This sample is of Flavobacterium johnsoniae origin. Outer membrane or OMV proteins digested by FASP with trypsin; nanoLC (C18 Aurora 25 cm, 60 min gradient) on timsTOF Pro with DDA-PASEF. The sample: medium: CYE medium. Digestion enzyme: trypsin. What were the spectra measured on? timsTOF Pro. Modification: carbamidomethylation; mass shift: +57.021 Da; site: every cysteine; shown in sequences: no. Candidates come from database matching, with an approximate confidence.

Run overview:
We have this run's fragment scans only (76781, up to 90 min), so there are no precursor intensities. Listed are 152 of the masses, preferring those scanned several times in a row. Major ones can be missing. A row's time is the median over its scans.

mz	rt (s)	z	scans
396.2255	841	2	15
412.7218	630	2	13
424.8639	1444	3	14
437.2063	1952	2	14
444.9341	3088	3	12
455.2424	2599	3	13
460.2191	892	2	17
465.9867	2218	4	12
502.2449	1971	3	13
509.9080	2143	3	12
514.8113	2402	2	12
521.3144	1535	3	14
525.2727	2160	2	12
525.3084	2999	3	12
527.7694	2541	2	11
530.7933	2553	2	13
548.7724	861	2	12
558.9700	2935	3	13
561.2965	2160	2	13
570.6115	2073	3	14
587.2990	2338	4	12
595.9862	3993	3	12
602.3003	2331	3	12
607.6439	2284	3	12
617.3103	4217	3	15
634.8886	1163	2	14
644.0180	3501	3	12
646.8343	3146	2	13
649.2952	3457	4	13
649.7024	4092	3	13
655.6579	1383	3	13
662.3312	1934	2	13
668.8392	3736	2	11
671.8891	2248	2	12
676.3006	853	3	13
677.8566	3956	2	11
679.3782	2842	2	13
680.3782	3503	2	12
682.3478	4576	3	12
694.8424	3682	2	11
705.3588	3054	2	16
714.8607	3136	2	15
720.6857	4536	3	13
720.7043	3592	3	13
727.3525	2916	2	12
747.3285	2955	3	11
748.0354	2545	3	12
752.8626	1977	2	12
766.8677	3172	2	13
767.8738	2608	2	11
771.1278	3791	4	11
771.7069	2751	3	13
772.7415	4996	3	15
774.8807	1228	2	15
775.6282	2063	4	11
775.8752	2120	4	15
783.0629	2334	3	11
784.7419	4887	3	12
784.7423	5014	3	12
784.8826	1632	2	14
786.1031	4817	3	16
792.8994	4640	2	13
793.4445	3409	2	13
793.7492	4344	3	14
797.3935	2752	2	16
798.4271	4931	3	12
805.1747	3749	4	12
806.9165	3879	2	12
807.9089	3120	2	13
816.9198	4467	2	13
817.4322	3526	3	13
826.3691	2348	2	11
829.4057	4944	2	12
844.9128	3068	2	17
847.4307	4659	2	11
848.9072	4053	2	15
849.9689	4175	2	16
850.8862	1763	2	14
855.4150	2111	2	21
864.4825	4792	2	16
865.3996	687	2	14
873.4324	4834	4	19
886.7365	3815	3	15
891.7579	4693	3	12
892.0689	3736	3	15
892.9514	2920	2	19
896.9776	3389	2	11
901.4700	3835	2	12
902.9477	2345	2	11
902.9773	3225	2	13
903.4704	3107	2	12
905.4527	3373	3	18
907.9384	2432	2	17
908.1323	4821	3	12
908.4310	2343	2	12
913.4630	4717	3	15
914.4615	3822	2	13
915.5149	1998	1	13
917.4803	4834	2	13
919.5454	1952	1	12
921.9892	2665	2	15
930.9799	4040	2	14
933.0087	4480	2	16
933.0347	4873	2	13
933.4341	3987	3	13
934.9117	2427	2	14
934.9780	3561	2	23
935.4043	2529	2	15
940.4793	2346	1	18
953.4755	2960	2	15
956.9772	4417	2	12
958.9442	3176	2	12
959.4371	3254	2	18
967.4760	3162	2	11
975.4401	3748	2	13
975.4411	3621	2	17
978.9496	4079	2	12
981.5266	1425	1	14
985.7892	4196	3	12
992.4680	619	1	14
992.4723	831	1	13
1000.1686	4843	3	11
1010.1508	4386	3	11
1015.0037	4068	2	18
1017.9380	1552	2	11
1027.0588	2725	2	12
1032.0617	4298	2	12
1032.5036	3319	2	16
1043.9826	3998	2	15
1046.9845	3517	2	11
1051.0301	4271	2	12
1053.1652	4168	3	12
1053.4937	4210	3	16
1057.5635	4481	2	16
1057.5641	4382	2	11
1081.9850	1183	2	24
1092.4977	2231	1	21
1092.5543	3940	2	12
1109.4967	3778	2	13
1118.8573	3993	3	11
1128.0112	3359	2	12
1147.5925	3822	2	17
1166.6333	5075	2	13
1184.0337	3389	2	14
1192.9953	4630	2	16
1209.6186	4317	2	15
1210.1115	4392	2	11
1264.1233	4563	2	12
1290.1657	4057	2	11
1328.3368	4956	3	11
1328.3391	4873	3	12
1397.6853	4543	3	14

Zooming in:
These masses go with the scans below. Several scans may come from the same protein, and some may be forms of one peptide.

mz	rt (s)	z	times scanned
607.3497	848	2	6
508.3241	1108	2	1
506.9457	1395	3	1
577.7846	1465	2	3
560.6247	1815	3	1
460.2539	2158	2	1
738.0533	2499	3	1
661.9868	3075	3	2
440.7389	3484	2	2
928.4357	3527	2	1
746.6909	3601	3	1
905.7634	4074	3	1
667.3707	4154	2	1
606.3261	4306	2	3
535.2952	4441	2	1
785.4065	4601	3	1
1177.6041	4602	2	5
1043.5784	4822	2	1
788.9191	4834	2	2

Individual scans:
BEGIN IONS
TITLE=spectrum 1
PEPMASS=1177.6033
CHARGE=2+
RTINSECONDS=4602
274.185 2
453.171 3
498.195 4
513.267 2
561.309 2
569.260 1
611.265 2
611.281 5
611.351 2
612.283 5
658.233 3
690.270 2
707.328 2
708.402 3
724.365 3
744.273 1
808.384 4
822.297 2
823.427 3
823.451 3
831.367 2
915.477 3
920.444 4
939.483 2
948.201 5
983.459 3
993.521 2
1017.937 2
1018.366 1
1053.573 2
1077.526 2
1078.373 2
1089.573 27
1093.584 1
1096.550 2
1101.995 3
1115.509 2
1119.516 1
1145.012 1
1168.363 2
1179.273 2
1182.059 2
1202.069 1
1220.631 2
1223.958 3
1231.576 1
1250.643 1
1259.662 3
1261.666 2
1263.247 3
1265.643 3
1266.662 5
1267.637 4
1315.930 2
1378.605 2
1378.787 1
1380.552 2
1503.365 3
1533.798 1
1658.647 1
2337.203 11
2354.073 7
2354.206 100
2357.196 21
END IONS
Putative peptide: DPNGNIIVNSAGIPLATNGFDVR 0.90
Source protein: SusC-like TonB-dependent receptor (Fjoh_2043, A5FI95)
Peak assignments: 274.185 y2 +VR | 808.384 y7 | 1089.573 y10 +PLA | 1259.662 y12 +GI | 498.195 b5 | 611.281 b6 +I | 724.365 b7 +I | 823.427 b8 +V | 1265.643 b13 | 707.328 b7-NH3 | 920.444 b9-NH3 | 1077.526 b11-H2O | 2354.206 precursor

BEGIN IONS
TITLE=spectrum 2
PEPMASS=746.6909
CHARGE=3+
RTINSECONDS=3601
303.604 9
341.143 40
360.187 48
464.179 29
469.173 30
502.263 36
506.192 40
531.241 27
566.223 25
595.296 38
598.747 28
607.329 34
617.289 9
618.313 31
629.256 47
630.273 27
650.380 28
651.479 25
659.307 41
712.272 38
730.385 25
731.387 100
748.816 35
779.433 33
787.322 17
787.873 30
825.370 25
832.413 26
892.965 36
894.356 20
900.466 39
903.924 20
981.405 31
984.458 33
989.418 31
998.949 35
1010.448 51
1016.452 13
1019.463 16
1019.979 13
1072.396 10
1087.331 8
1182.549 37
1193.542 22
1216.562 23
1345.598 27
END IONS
Putative peptide: SIAYNDYKNFEYIDAAGQR 0.90
Source protein: SusC-like TonB-dependent receptor (Fjoh_2043, A5FI95)
Peak assignments: 502.263 y5 | 617.289 y6 +D | 730.385 y7 +I | 787.873 y13++ | 1019.463 y17++ | 1216.562 b10 | 1345.598 b11 +E | 1010.448 y17-H2O++

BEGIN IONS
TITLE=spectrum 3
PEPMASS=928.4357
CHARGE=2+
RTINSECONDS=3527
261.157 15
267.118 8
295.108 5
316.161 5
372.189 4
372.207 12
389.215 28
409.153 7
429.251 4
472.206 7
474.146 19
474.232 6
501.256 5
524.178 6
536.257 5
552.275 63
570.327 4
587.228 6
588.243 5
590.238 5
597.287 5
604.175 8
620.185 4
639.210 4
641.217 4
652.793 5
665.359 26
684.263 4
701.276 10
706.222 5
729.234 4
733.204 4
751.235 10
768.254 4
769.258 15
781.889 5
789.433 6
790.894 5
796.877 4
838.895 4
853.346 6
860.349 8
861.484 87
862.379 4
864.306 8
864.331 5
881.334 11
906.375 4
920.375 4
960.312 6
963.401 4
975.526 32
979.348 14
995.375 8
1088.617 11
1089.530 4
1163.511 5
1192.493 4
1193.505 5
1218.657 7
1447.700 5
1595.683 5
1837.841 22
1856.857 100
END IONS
Putative peptide: MYNDDELNPVLYQNK 0.99
Source protein: DUF4254 domain-containing protein (SAMN05444388_101901, A0A1M6PUS6)
Peak assignments: 261.157 y2 +NK | 389.215 y3 +Q | 552.275 y4 +Y | 665.359 y5 +L | 861.484 y7 +PV | 975.526 y8 +N | 1088.617 y9 +L | 1447.700 y12 +DDE | 295.108 b2 +MY | 409.153 b3 +N | 524.178 b4 +D | 639.210 b5 +D | 768.254 b6 +E | 881.334 b7 +L | 995.375 b8 +N | 1595.683 b13 | 372.189 y3-NH3 | 751.235 b6-NH3 | 864.306 b7-NH3 | 267.118 a2 | 472.206 DELN internal | 474.146 NDDE internal

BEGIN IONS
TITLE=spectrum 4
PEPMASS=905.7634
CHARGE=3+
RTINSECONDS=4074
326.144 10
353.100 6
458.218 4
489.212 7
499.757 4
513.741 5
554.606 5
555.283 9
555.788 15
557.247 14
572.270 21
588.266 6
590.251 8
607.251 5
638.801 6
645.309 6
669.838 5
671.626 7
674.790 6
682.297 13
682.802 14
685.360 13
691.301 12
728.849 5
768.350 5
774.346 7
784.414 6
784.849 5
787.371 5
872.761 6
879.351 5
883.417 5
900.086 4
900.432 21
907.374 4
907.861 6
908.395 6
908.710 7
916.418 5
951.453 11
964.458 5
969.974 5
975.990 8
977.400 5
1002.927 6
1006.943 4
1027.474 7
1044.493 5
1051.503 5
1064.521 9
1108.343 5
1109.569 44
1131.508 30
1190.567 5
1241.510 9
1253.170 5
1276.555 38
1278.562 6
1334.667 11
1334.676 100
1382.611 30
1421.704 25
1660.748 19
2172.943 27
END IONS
Putative peptide: NPNYTGPATQSYSPQPNNVIDFYK 0.99
Source protein: SusC-like TonB-dependent receptor (Fjoh_2043, A5FI95)
Peak assignments: 572.270 y4 | 685.360 y5 +I | 784.414 y6 +V | 1109.569 y9 +PNN | 555.283 y9++ | 1334.676 y11 +PQ | 1421.704 y12 +S | 900.432 y15++ +QSY | 326.144 b3 +NPN | 489.212 b4 +Y | 590.251 b5 +T | 916.418 b9 | 1044.493 b10 +Q | 1131.508 b11 +S | 1276.555 b12-H2O | 900.086 precursor-NH3+++

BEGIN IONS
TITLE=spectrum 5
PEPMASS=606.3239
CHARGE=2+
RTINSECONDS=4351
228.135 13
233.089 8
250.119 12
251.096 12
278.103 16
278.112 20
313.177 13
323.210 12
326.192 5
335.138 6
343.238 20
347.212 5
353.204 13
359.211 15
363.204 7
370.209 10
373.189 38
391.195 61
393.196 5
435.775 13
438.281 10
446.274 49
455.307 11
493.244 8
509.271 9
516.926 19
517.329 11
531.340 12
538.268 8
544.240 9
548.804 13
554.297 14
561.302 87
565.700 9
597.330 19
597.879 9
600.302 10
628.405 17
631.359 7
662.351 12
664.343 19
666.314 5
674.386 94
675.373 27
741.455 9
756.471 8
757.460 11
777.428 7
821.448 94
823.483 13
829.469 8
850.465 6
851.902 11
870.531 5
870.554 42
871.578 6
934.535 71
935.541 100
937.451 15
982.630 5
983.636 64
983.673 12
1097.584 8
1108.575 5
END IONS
Putative peptide: NYLFLDVTAR 0.99
Source protein: SusC-like TonB-dependent receptor (Fjoh_2043, A5FI95)
Peak assignments: 446.274 y4 | 561.302 y5 +D | 674.386 y6 +L | 821.448 y7 +F | 934.535 y8 +L | 1097.584 y9 +Y | 278.112 b2 +NY | 391.195 b3 +L | 538.268 b4 +F | 373.189 b3-H2O | 250.119 a2 | 363.204 a3 | 597.330 precursor-H2O++

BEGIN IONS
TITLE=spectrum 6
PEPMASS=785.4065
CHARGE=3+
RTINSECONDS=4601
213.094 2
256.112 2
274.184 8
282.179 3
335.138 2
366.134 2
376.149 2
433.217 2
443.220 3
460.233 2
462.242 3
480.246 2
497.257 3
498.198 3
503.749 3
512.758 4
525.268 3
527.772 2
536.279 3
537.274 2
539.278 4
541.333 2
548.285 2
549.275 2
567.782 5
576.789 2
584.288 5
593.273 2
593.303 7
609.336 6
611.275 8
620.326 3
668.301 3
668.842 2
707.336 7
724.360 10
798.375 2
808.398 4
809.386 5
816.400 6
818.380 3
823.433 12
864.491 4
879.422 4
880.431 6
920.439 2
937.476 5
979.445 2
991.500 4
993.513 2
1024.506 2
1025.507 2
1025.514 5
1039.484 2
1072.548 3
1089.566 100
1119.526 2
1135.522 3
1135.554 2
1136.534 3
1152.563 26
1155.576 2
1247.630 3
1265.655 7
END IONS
Same neutral mass as scan 1, in a different charge state and at about the same time. Shared peaks include scan 1's b5, b6, b7, b8, b13, y2, y7 and y10.
Putative peptide: DPNGNIIVNSAGIPLATNGFDVR 0.99
Source protein: SusC-like TonB-dependent receptor (Fjoh_2043, A5FI95)
Peak assignments: 274.184 y2 +VR | 536.279 y4 +FD | 593.303 y5 +G | 707.336 y6 +N | 808.398 y7 +T | 879.422 y8 +A | 1089.566 y10 +PL | 498.198 b5 | 611.275 b6 +I | 724.360 b7 +I | 823.433 b8 +V | 937.476 b9 +N | 1024.506 b10 +S | 1152.563 b12 +AG | 1265.655 b13 +I | 1072.548 y10-NH3 | 366.134 b4-H2O | 593.273 b6-H2O | 920.439 b9-NH3 | 1135.522 b12-NH3 | 1247.630 b13-H2O | 282.179 PLA internal | 609.336 PNGNII internal | 1025.507 b10 iso1 | 1136.534 b12-NH3 iso1

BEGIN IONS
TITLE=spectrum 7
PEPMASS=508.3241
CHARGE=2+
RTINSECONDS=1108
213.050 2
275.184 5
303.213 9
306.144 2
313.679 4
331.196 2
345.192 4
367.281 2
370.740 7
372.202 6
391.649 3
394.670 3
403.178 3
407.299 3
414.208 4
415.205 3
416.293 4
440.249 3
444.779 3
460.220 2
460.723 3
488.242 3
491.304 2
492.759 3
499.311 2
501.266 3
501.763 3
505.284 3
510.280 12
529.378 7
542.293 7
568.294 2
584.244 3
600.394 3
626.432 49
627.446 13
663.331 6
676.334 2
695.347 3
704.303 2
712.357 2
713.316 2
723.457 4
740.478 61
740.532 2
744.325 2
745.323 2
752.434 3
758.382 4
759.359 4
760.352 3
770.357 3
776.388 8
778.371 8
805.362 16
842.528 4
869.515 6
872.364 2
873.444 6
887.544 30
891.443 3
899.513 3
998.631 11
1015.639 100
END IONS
Putative peptide: KFNPILKR 0.99
Source protein: Large ribosomal subunit protein bL33 (rpmG, A5F9Z0)
Peak assignments: 303.213 y2 +KR | 416.293 y3 +L | 529.378 y4 +I | 626.432 y5 +P | 740.478 y6 +N | 370.740 y6++ | 887.544 y7 +F | 723.457 y6-NH3 | 372.202 b3-H2O | 499.311 precursor-H2O++ | 1015.639 precursor

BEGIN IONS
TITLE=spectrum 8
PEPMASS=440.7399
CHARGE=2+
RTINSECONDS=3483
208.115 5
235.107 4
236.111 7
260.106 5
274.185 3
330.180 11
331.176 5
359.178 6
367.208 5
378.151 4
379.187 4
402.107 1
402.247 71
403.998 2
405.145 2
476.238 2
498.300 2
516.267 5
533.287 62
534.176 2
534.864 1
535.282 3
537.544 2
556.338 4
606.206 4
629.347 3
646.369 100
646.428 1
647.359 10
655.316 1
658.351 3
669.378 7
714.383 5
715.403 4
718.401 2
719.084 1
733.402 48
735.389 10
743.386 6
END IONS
Putative peptide: FSLMGAVR 0.99
Source protein: NADH-quinone oxidoreductase subunit H (nuoH, A5FKK0)
Peak assignments: 274.185 y2 +VR | 402.247 y4 +GA | 533.287 y5 +M | 646.369 y6 +L | 733.402 y7 +S | 367.208 y7++ | 235.107 b2 +FS | 629.347 y6-NH3 | 330.180 b3-H2O | 260.106 MGA internal

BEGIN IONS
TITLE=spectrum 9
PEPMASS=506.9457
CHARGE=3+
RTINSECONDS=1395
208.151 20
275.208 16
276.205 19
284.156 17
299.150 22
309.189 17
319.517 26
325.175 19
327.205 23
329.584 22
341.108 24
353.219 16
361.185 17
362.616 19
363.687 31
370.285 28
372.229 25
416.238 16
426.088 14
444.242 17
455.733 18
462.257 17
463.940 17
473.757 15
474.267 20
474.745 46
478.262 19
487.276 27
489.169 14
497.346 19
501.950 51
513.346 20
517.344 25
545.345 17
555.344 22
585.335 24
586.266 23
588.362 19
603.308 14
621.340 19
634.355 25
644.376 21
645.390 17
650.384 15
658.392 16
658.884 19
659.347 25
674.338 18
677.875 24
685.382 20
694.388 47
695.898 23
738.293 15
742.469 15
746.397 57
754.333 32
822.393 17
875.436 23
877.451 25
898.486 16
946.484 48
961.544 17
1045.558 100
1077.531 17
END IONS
Putative peptide: MKTLVAENDELKK 0.99
Source protein: Chromosome partitioning protein ParA (SAMN05444388_10241, A0A1M6XSP6)
Peak assignments: 275.208 y2 +KK | 517.344 y4 +EL | 746.397 y6 +ND | 875.436 y7 +E | 946.484 y8 +A | 1045.558 y9 +V | 694.388 y12++ +KTL | 361.185 b3 +MKT | 474.267 b4 +L | 644.376 b6 +VA | 444.242 b8++ +EN | 621.340 y11-H2O++ | 685.382 y12-H2O++

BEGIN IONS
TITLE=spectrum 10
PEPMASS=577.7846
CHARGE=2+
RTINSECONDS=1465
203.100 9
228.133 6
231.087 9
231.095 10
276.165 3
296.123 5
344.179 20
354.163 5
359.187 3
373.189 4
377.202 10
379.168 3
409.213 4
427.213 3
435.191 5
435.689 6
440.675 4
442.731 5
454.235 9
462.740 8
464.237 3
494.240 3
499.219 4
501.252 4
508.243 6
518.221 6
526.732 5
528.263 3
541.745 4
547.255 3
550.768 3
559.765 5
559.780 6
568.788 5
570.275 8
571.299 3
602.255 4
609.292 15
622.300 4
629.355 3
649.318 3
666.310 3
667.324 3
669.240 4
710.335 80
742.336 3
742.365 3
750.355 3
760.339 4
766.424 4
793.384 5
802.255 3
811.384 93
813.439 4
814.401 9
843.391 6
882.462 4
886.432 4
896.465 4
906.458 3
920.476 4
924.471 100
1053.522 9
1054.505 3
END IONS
Putative peptide: TELTTTMTEK 0.99
Source protein: Chromosome partitioning protein ParA (SAMN05444388_10241, A0A1M6XSP6)
Peak assignments: 377.202 y3 +TEK | 508.243 y4 +M | 609.292 y5 +T | 710.335 y6 +T | 811.384 y7 +T | 924.471 y8 +L | 462.740 y8++ | 1053.522 y9 +E | 231.095 b2 +TE | 344.179 b3 +L | 359.187 y3-H2O | 793.384 y7-H2O | 906.458 y8-H2O | 427.213 b4-H2O | 528.263 b5-H2O | 203.100 a2 | 568.788 precursor-H2O++ | 435.191 TTTM internal

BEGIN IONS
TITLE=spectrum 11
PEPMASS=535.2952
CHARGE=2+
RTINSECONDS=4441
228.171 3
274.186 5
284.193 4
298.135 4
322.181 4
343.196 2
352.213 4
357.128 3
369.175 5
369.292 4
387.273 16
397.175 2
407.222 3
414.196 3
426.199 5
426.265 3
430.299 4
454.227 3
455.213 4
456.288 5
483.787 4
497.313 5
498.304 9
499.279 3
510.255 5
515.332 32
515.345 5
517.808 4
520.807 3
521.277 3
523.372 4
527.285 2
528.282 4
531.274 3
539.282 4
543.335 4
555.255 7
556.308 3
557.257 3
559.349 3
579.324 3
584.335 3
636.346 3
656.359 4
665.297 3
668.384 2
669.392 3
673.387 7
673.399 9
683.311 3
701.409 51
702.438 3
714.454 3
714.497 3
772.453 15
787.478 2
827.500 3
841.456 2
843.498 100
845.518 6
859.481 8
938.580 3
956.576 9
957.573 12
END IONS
Putative peptide: (pyro)-QVSAWQLVR 0.99
Source protein: SusC-like TonB-dependent receptor (Fjoh_2043, A5FI95)
Peak assignments: 274.186 y2 +VR | 387.273 y3 +L | 515.332 y4 +Q | 701.409 y5 +W | 772.453 y6 +A | 859.481 y7 +S | 298.135 b3 +(pyro)-QVS | 369.175 b4 +A | 555.255 b5 +W | 683.311 b6 +Q | 498.304 y4-NH3 | 841.456 y7-H2O | 665.297 b6-H2O
Likely also present: LLGLNELGLK (2+, m/z 535.34): 559.349 y5 | 673.387 y6 | 843.498 y8 | 956.576 y9

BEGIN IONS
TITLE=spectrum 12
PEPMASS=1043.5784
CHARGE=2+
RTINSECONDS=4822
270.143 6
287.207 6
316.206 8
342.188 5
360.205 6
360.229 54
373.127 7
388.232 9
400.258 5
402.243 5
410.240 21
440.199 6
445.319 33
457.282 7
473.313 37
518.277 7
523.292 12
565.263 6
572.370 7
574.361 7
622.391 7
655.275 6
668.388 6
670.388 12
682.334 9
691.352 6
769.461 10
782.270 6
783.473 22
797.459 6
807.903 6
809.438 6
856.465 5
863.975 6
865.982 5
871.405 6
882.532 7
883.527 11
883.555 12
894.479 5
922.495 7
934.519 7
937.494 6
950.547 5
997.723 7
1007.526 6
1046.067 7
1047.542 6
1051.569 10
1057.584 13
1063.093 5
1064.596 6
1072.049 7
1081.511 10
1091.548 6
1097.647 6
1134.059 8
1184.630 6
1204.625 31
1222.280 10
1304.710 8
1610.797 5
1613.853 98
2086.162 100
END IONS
Putative peptide: VIFIPNVVPGDVVDVQTFK 0.90
Source protein: 23S rRNA (Uracil-5-)-methyltransferase RumA (BKM63_13425, A0A1J7CIX4)
Peak assignments: 523.292 y4 | 1204.625 y11 | 1613.853 y15 | 863.975 y16++ +I | 937.494 y17++ +F | 360.229 b3 +VIF | 473.313 b4 +I | 783.473 b7 +PNV | 882.532 b8 +V | 445.319 a4 | 2086.162 precursor | 410.240 PNVV internal

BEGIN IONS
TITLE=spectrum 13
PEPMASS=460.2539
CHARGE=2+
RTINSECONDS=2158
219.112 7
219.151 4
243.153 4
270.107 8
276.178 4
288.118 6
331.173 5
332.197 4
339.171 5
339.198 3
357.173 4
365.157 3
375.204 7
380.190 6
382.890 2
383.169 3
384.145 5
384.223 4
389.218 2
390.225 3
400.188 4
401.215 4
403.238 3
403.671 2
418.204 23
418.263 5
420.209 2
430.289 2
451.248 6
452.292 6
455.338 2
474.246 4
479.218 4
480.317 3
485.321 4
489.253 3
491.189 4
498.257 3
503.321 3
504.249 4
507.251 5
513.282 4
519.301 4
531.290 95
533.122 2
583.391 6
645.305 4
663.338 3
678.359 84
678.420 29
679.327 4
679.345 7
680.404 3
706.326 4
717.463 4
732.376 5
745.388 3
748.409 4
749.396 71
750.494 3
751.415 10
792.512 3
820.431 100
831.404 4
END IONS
Putative peptide: VAAFLQDR 0.99
Source protein: NADH-quinone oxidoreductase subunit H (nuoH, A5FKK0)
Peak assignments: 418.204 y3 +QDR | 531.290 y4 +L | 678.359 y5 +F | 749.396 y6 +A | 375.204 y6++ | 820.431 y7 +A | 389.218 b4 | 745.388 b7 +LQD | 513.282 y4-H2O | 331.173 y5-NH3++ | 732.376 y6-NH3 | 451.248 precursor-H2O++ | 219.112 AF internal | 332.197 AFL internal | 403.238 AAFL internal | 504.249 FLQD internal

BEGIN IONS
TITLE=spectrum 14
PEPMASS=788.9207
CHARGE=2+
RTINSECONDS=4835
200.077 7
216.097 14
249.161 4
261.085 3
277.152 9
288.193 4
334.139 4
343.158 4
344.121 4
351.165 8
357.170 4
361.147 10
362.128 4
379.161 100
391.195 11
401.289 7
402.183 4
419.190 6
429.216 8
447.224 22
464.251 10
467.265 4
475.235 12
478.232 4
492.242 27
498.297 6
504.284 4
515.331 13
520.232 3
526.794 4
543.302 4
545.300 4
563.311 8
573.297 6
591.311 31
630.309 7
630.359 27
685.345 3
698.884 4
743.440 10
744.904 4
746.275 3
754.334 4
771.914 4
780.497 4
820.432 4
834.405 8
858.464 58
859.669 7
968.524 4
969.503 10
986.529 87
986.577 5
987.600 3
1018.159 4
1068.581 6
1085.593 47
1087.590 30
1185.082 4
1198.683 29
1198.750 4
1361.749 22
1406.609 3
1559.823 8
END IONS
Putative peptide: TNYIVQDIDNLLR 0.99
Source protein: SusC-like TonB-dependent receptor (Fjoh_2043, A5FI95)
Peak assignments: 401.289 y3 +LLR | 515.331 y4 +N | 630.359 y5 +D | 743.440 y6 +I | 858.464 y7 +D | 986.529 y8 +Q | 1085.593 y9 +V | 543.302 y9++ | 1198.683 y10 +I | 1361.749 y11 +Y | 216.097 b2 +TN | 379.161 b3 +Y | 492.242 b4 +I | 591.311 b5 +V | 834.405 b7 +QD | 498.297 y4-NH3 | 968.524 y8-H2O | 969.503 y8-NH3 | 1068.581 y9-NH3 | 361.147 b3-H2O | 362.128 b3-NH3 | 573.297 b5-H2O | 351.165 a3 | 464.251 a4 | 504.284 YIVQ internal

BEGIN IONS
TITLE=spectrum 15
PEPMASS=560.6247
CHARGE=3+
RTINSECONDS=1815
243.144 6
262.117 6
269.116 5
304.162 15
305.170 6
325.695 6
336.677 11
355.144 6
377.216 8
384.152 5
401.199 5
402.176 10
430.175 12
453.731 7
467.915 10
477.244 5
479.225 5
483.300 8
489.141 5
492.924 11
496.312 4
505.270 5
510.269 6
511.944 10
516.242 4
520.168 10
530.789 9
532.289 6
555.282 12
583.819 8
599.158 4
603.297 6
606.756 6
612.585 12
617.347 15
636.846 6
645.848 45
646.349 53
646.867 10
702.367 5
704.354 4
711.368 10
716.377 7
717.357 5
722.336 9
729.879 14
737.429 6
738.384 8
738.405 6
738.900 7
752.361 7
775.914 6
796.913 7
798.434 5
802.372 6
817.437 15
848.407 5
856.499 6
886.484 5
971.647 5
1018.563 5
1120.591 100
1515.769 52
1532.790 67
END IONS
Putative peptide: FGGQGITIHPRPDER 0.99
Source protein: Pyridoxine 5'-phosphate synthase (pdxJ, A5FJ95)
Peak assignments: 304.162 y2 +ER | 516.242 y4 +PD | 336.677 y5++ +R | 453.731 y7++ +HP | 510.269 y8++ +I | 1120.591 y9 +T | 617.347 y10++ +I | 645.848 y11++ +G | 738.384 y13++ +GQ | 1532.790 y14 +G | 262.117 b3 +FGG | 752.361 y6-NH3 | 636.846 y11-H2O++ | 729.879 y13-NH3++ | 1515.769 y14-NH3 | 430.175 b5-NH3 | 646.349 y11++ iso1

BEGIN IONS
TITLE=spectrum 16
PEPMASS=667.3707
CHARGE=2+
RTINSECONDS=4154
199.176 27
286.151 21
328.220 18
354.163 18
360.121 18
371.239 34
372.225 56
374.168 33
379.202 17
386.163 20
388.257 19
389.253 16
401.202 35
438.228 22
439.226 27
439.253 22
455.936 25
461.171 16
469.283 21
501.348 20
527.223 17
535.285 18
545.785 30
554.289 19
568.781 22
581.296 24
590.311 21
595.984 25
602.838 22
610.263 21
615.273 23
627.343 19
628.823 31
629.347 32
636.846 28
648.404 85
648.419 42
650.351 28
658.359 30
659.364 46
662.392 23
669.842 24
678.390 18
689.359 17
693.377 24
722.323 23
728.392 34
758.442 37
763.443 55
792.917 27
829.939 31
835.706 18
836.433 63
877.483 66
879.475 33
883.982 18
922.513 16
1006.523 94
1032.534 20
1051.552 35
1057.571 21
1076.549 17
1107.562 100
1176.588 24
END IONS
Putative peptide: ILTENDFIQLK 0.99
Source protein: a variant or close relative of Methionine aminotransferase (BKM63_01385, A0A1J7BZ36)
Peak assignments: 388.257 y3 +QLK | 501.348 y4 +I | 648.404 y5 +F | 763.443 y6 +D | 877.483 y7 +N | 1006.523 y8 +E | 1107.562 y9 +T | 554.289 y9++ | 328.220 b3 +ILT | 545.785 y9-NH3++ | 439.253 b4-H2O | 658.359 precursor-H2O++

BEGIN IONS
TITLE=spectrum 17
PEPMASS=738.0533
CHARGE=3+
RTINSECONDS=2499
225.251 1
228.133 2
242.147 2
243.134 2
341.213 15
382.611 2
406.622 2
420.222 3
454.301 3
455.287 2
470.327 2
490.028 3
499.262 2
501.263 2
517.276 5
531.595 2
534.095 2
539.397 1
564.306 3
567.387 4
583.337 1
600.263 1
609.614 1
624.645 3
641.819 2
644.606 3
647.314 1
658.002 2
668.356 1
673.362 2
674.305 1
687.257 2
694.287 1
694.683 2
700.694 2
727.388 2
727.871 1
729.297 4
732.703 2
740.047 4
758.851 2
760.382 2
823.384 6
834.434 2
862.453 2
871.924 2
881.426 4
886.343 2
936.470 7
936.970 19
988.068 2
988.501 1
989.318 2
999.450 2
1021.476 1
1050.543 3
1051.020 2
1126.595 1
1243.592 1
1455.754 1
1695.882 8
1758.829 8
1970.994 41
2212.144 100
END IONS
Putative peptide: IQVILECTEHKTSGVPGTSR 0.99
Source protein: Large ribosomal subunit protein bL33 (rpmG, A5F9Z0)
Peak assignments: 420.222 y4 | 517.276 y5 +P | 673.362 y7 +GV | 760.382 y8 +S | 1126.595 y11 +HKT | 758.851 y14++ +CTE | 823.384 y15++ +E | 1758.829 y16 +L | 936.470 y17++ +I | 624.645 y17+++ | 1970.994 y18 +V | 242.147 b2 +IQ | 341.213 b3 +V | 454.301 b4 +I | 567.387 b5 +L | 1695.882 b15 | 499.262 y5-H2O | 2212.144 precursor | 455.287 VILE internal

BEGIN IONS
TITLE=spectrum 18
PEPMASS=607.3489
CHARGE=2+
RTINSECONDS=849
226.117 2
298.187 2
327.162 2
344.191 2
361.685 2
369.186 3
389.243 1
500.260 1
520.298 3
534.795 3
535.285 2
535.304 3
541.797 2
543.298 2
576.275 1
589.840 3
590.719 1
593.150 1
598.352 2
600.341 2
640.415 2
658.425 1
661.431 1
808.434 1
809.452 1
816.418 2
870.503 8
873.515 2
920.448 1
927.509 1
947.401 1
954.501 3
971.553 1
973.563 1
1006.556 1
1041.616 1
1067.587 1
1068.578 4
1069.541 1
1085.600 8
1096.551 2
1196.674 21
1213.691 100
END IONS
Putative peptide: KNTPDRLEIK 0.99
Source protein: Large ribosomal subunit protein bL33 (rpmG, A5F9Z0)
Peak assignments: 389.243 y3 +EIK | 658.425 y5 +RL | 870.503 y7 +PD | 971.553 y8 +T | 1085.600 y9 +N | 543.298 y9++ | 344.191 b3 +KNT | 954.501 b8 | 1067.587 b9 +I | 640.415 y5-H2O | 1068.578 y9-NH3 | 534.795 y9-NH3++ | 226.117 b2-NH3 | 327.162 b3-NH3 | 808.434 b7-NH3 | 598.352 precursor-H2O++ | 1213.691 precursor | 369.186 PDR internal

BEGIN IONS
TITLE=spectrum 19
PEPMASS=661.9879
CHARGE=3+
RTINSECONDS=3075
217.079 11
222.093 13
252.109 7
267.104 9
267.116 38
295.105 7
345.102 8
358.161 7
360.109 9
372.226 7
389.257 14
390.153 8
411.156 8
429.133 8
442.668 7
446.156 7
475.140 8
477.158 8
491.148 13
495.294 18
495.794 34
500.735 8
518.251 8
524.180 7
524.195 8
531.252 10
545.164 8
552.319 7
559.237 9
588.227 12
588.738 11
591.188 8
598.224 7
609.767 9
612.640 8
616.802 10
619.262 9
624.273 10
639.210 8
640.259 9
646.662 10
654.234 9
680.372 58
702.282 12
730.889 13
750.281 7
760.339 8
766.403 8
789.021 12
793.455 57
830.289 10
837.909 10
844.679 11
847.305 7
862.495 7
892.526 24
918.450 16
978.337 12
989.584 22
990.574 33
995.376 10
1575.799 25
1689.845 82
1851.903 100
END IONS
Compared with scan 3, this peptide measures about 128.09 Da heavier. Recurring here: that scan's b4, b5 and b8. Moved by the same mass: scan 3's y4 to 680.372 (y5 here), y5 to 793.455 (y6 here), y7 to 989.584 (y8 here), y12 to 1575.799 (y13 here).
Putative peptide: MYNDDELNPVLYQNKK 0.99
Source protein: DUF4254 domain-containing protein (SAMN05444388_101901, A0A1M6PUS6)
Peak assignments: 389.257 y3 +NKK | 680.372 y5 +YQ | 793.455 y6 +L | 892.526 y7 +V | 989.584 y8 +P | 495.294 y8++ | 552.319 y9++ +N | 730.889 y12++ +DEL | 1575.799 y13 +D | 1689.845 y14 +N | 524.180 b4 | 639.210 b5 +D | 995.376 b8 +ELN | 372.226 y3-NH3 | 918.450 y15-NH3++ | 978.337 b8-NH3 | 267.116 a2 | 345.102 NDD internal | 358.161 DEL internal

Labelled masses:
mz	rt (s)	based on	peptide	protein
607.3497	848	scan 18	KNTPDRLEIK	rpmG
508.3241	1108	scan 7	KFNPILKR	rpmG
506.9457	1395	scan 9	MKTLVAENDELKK	Chromosome partitioning protein ParA (A0A1M6XSP6)
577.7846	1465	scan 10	TELTTTMTEK	Chromosome partitioning protein ParA (A0A1M6XSP6)
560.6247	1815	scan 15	FGGQGITIHPRPDER	pdxJ
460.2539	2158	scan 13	VAAFLQDR	nuoH
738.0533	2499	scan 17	IQVILECTEHKTSGVPGTSR	rpmG
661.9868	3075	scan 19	MYNDDELNPVLYQNKK	DUF4254 domain-containing protein (A0A1M6PUS6)
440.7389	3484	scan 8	FSLMGAVR	nuoH
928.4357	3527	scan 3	MYNDDELNPVLYQNK	DUF4254 domain-containing protein (A0A1M6PUS6)
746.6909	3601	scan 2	SIAYNDYKNFEYIDAAGQR	SusC-like TonB-dependent receptor (A5FI95)
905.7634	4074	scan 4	NPNYTGPATQSYSPQPNNVIDFYK	SusC-like TonB-dependent receptor (A5FI95)
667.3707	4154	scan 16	ILTENDFIQLK	a variant or close relative of Methionine aminotransferase (A0A1J7BZ36)
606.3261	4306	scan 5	NYLFLDVTAR	SusC-like TonB-dependent receptor (A5FI95)
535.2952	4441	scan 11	(pyro)-QVSAWQLVR	SusC-like TonB-dependent receptor (A5FI95)
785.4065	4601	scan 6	DPNGNIIVNSAGIPLATNGFDVR	SusC-like TonB-dependent receptor (A5FI95)
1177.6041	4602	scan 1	DPNGNIIVNSAGIPLATNGFDVR	SusC-like TonB-dependent receptor (A5FI95)
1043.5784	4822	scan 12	VIFIPNVVPGDVVDVQTFK	23S rRNA (Uracil-5-)-methyltransferase RumA (A0A1J7CIX4)
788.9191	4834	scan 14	TNYIVQDIDNLLR	SusC-like TonB-dependent receptor (A5FI95)

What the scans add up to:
- Scans 1, 2, 4, 5, 6, 11 and 14: 6 peptides of SusC-like TonB-dependent receptor (Fjoh_2043, A5FI95). These scans cover residues 302-334, 395-407, 423-441, 607-616 and 824-846 of its 1028 residues.
- Scans 3 and 19: 2 peptides of DUF4254 domain-containing protein (SAMN05444388_101901, A0A1M6PUS6). These scans cover residues 186-201 of its 201 residues.
- Scans 7, 17 and 18: 3 peptides of Large ribosomal subunit protein bL33 (rpmG, A5F9Z0). These scans cover residues 8-27 and 35-52 of its 60 residues.
- Scans 8 and 13: 2 peptides of NADH-quinone oxidoreductase subunit H (nuoH, A5FKK0). These scans cover residues 34-41 and 145-152 of its 350 residues.
- Scans 9 and 10: 2 peptides of Chromosome partitioning protein ParA (SAMN05444388_10241, A0A1M6XSP6). These scans cover residues 42-51 and 114-126 of its 293 residues.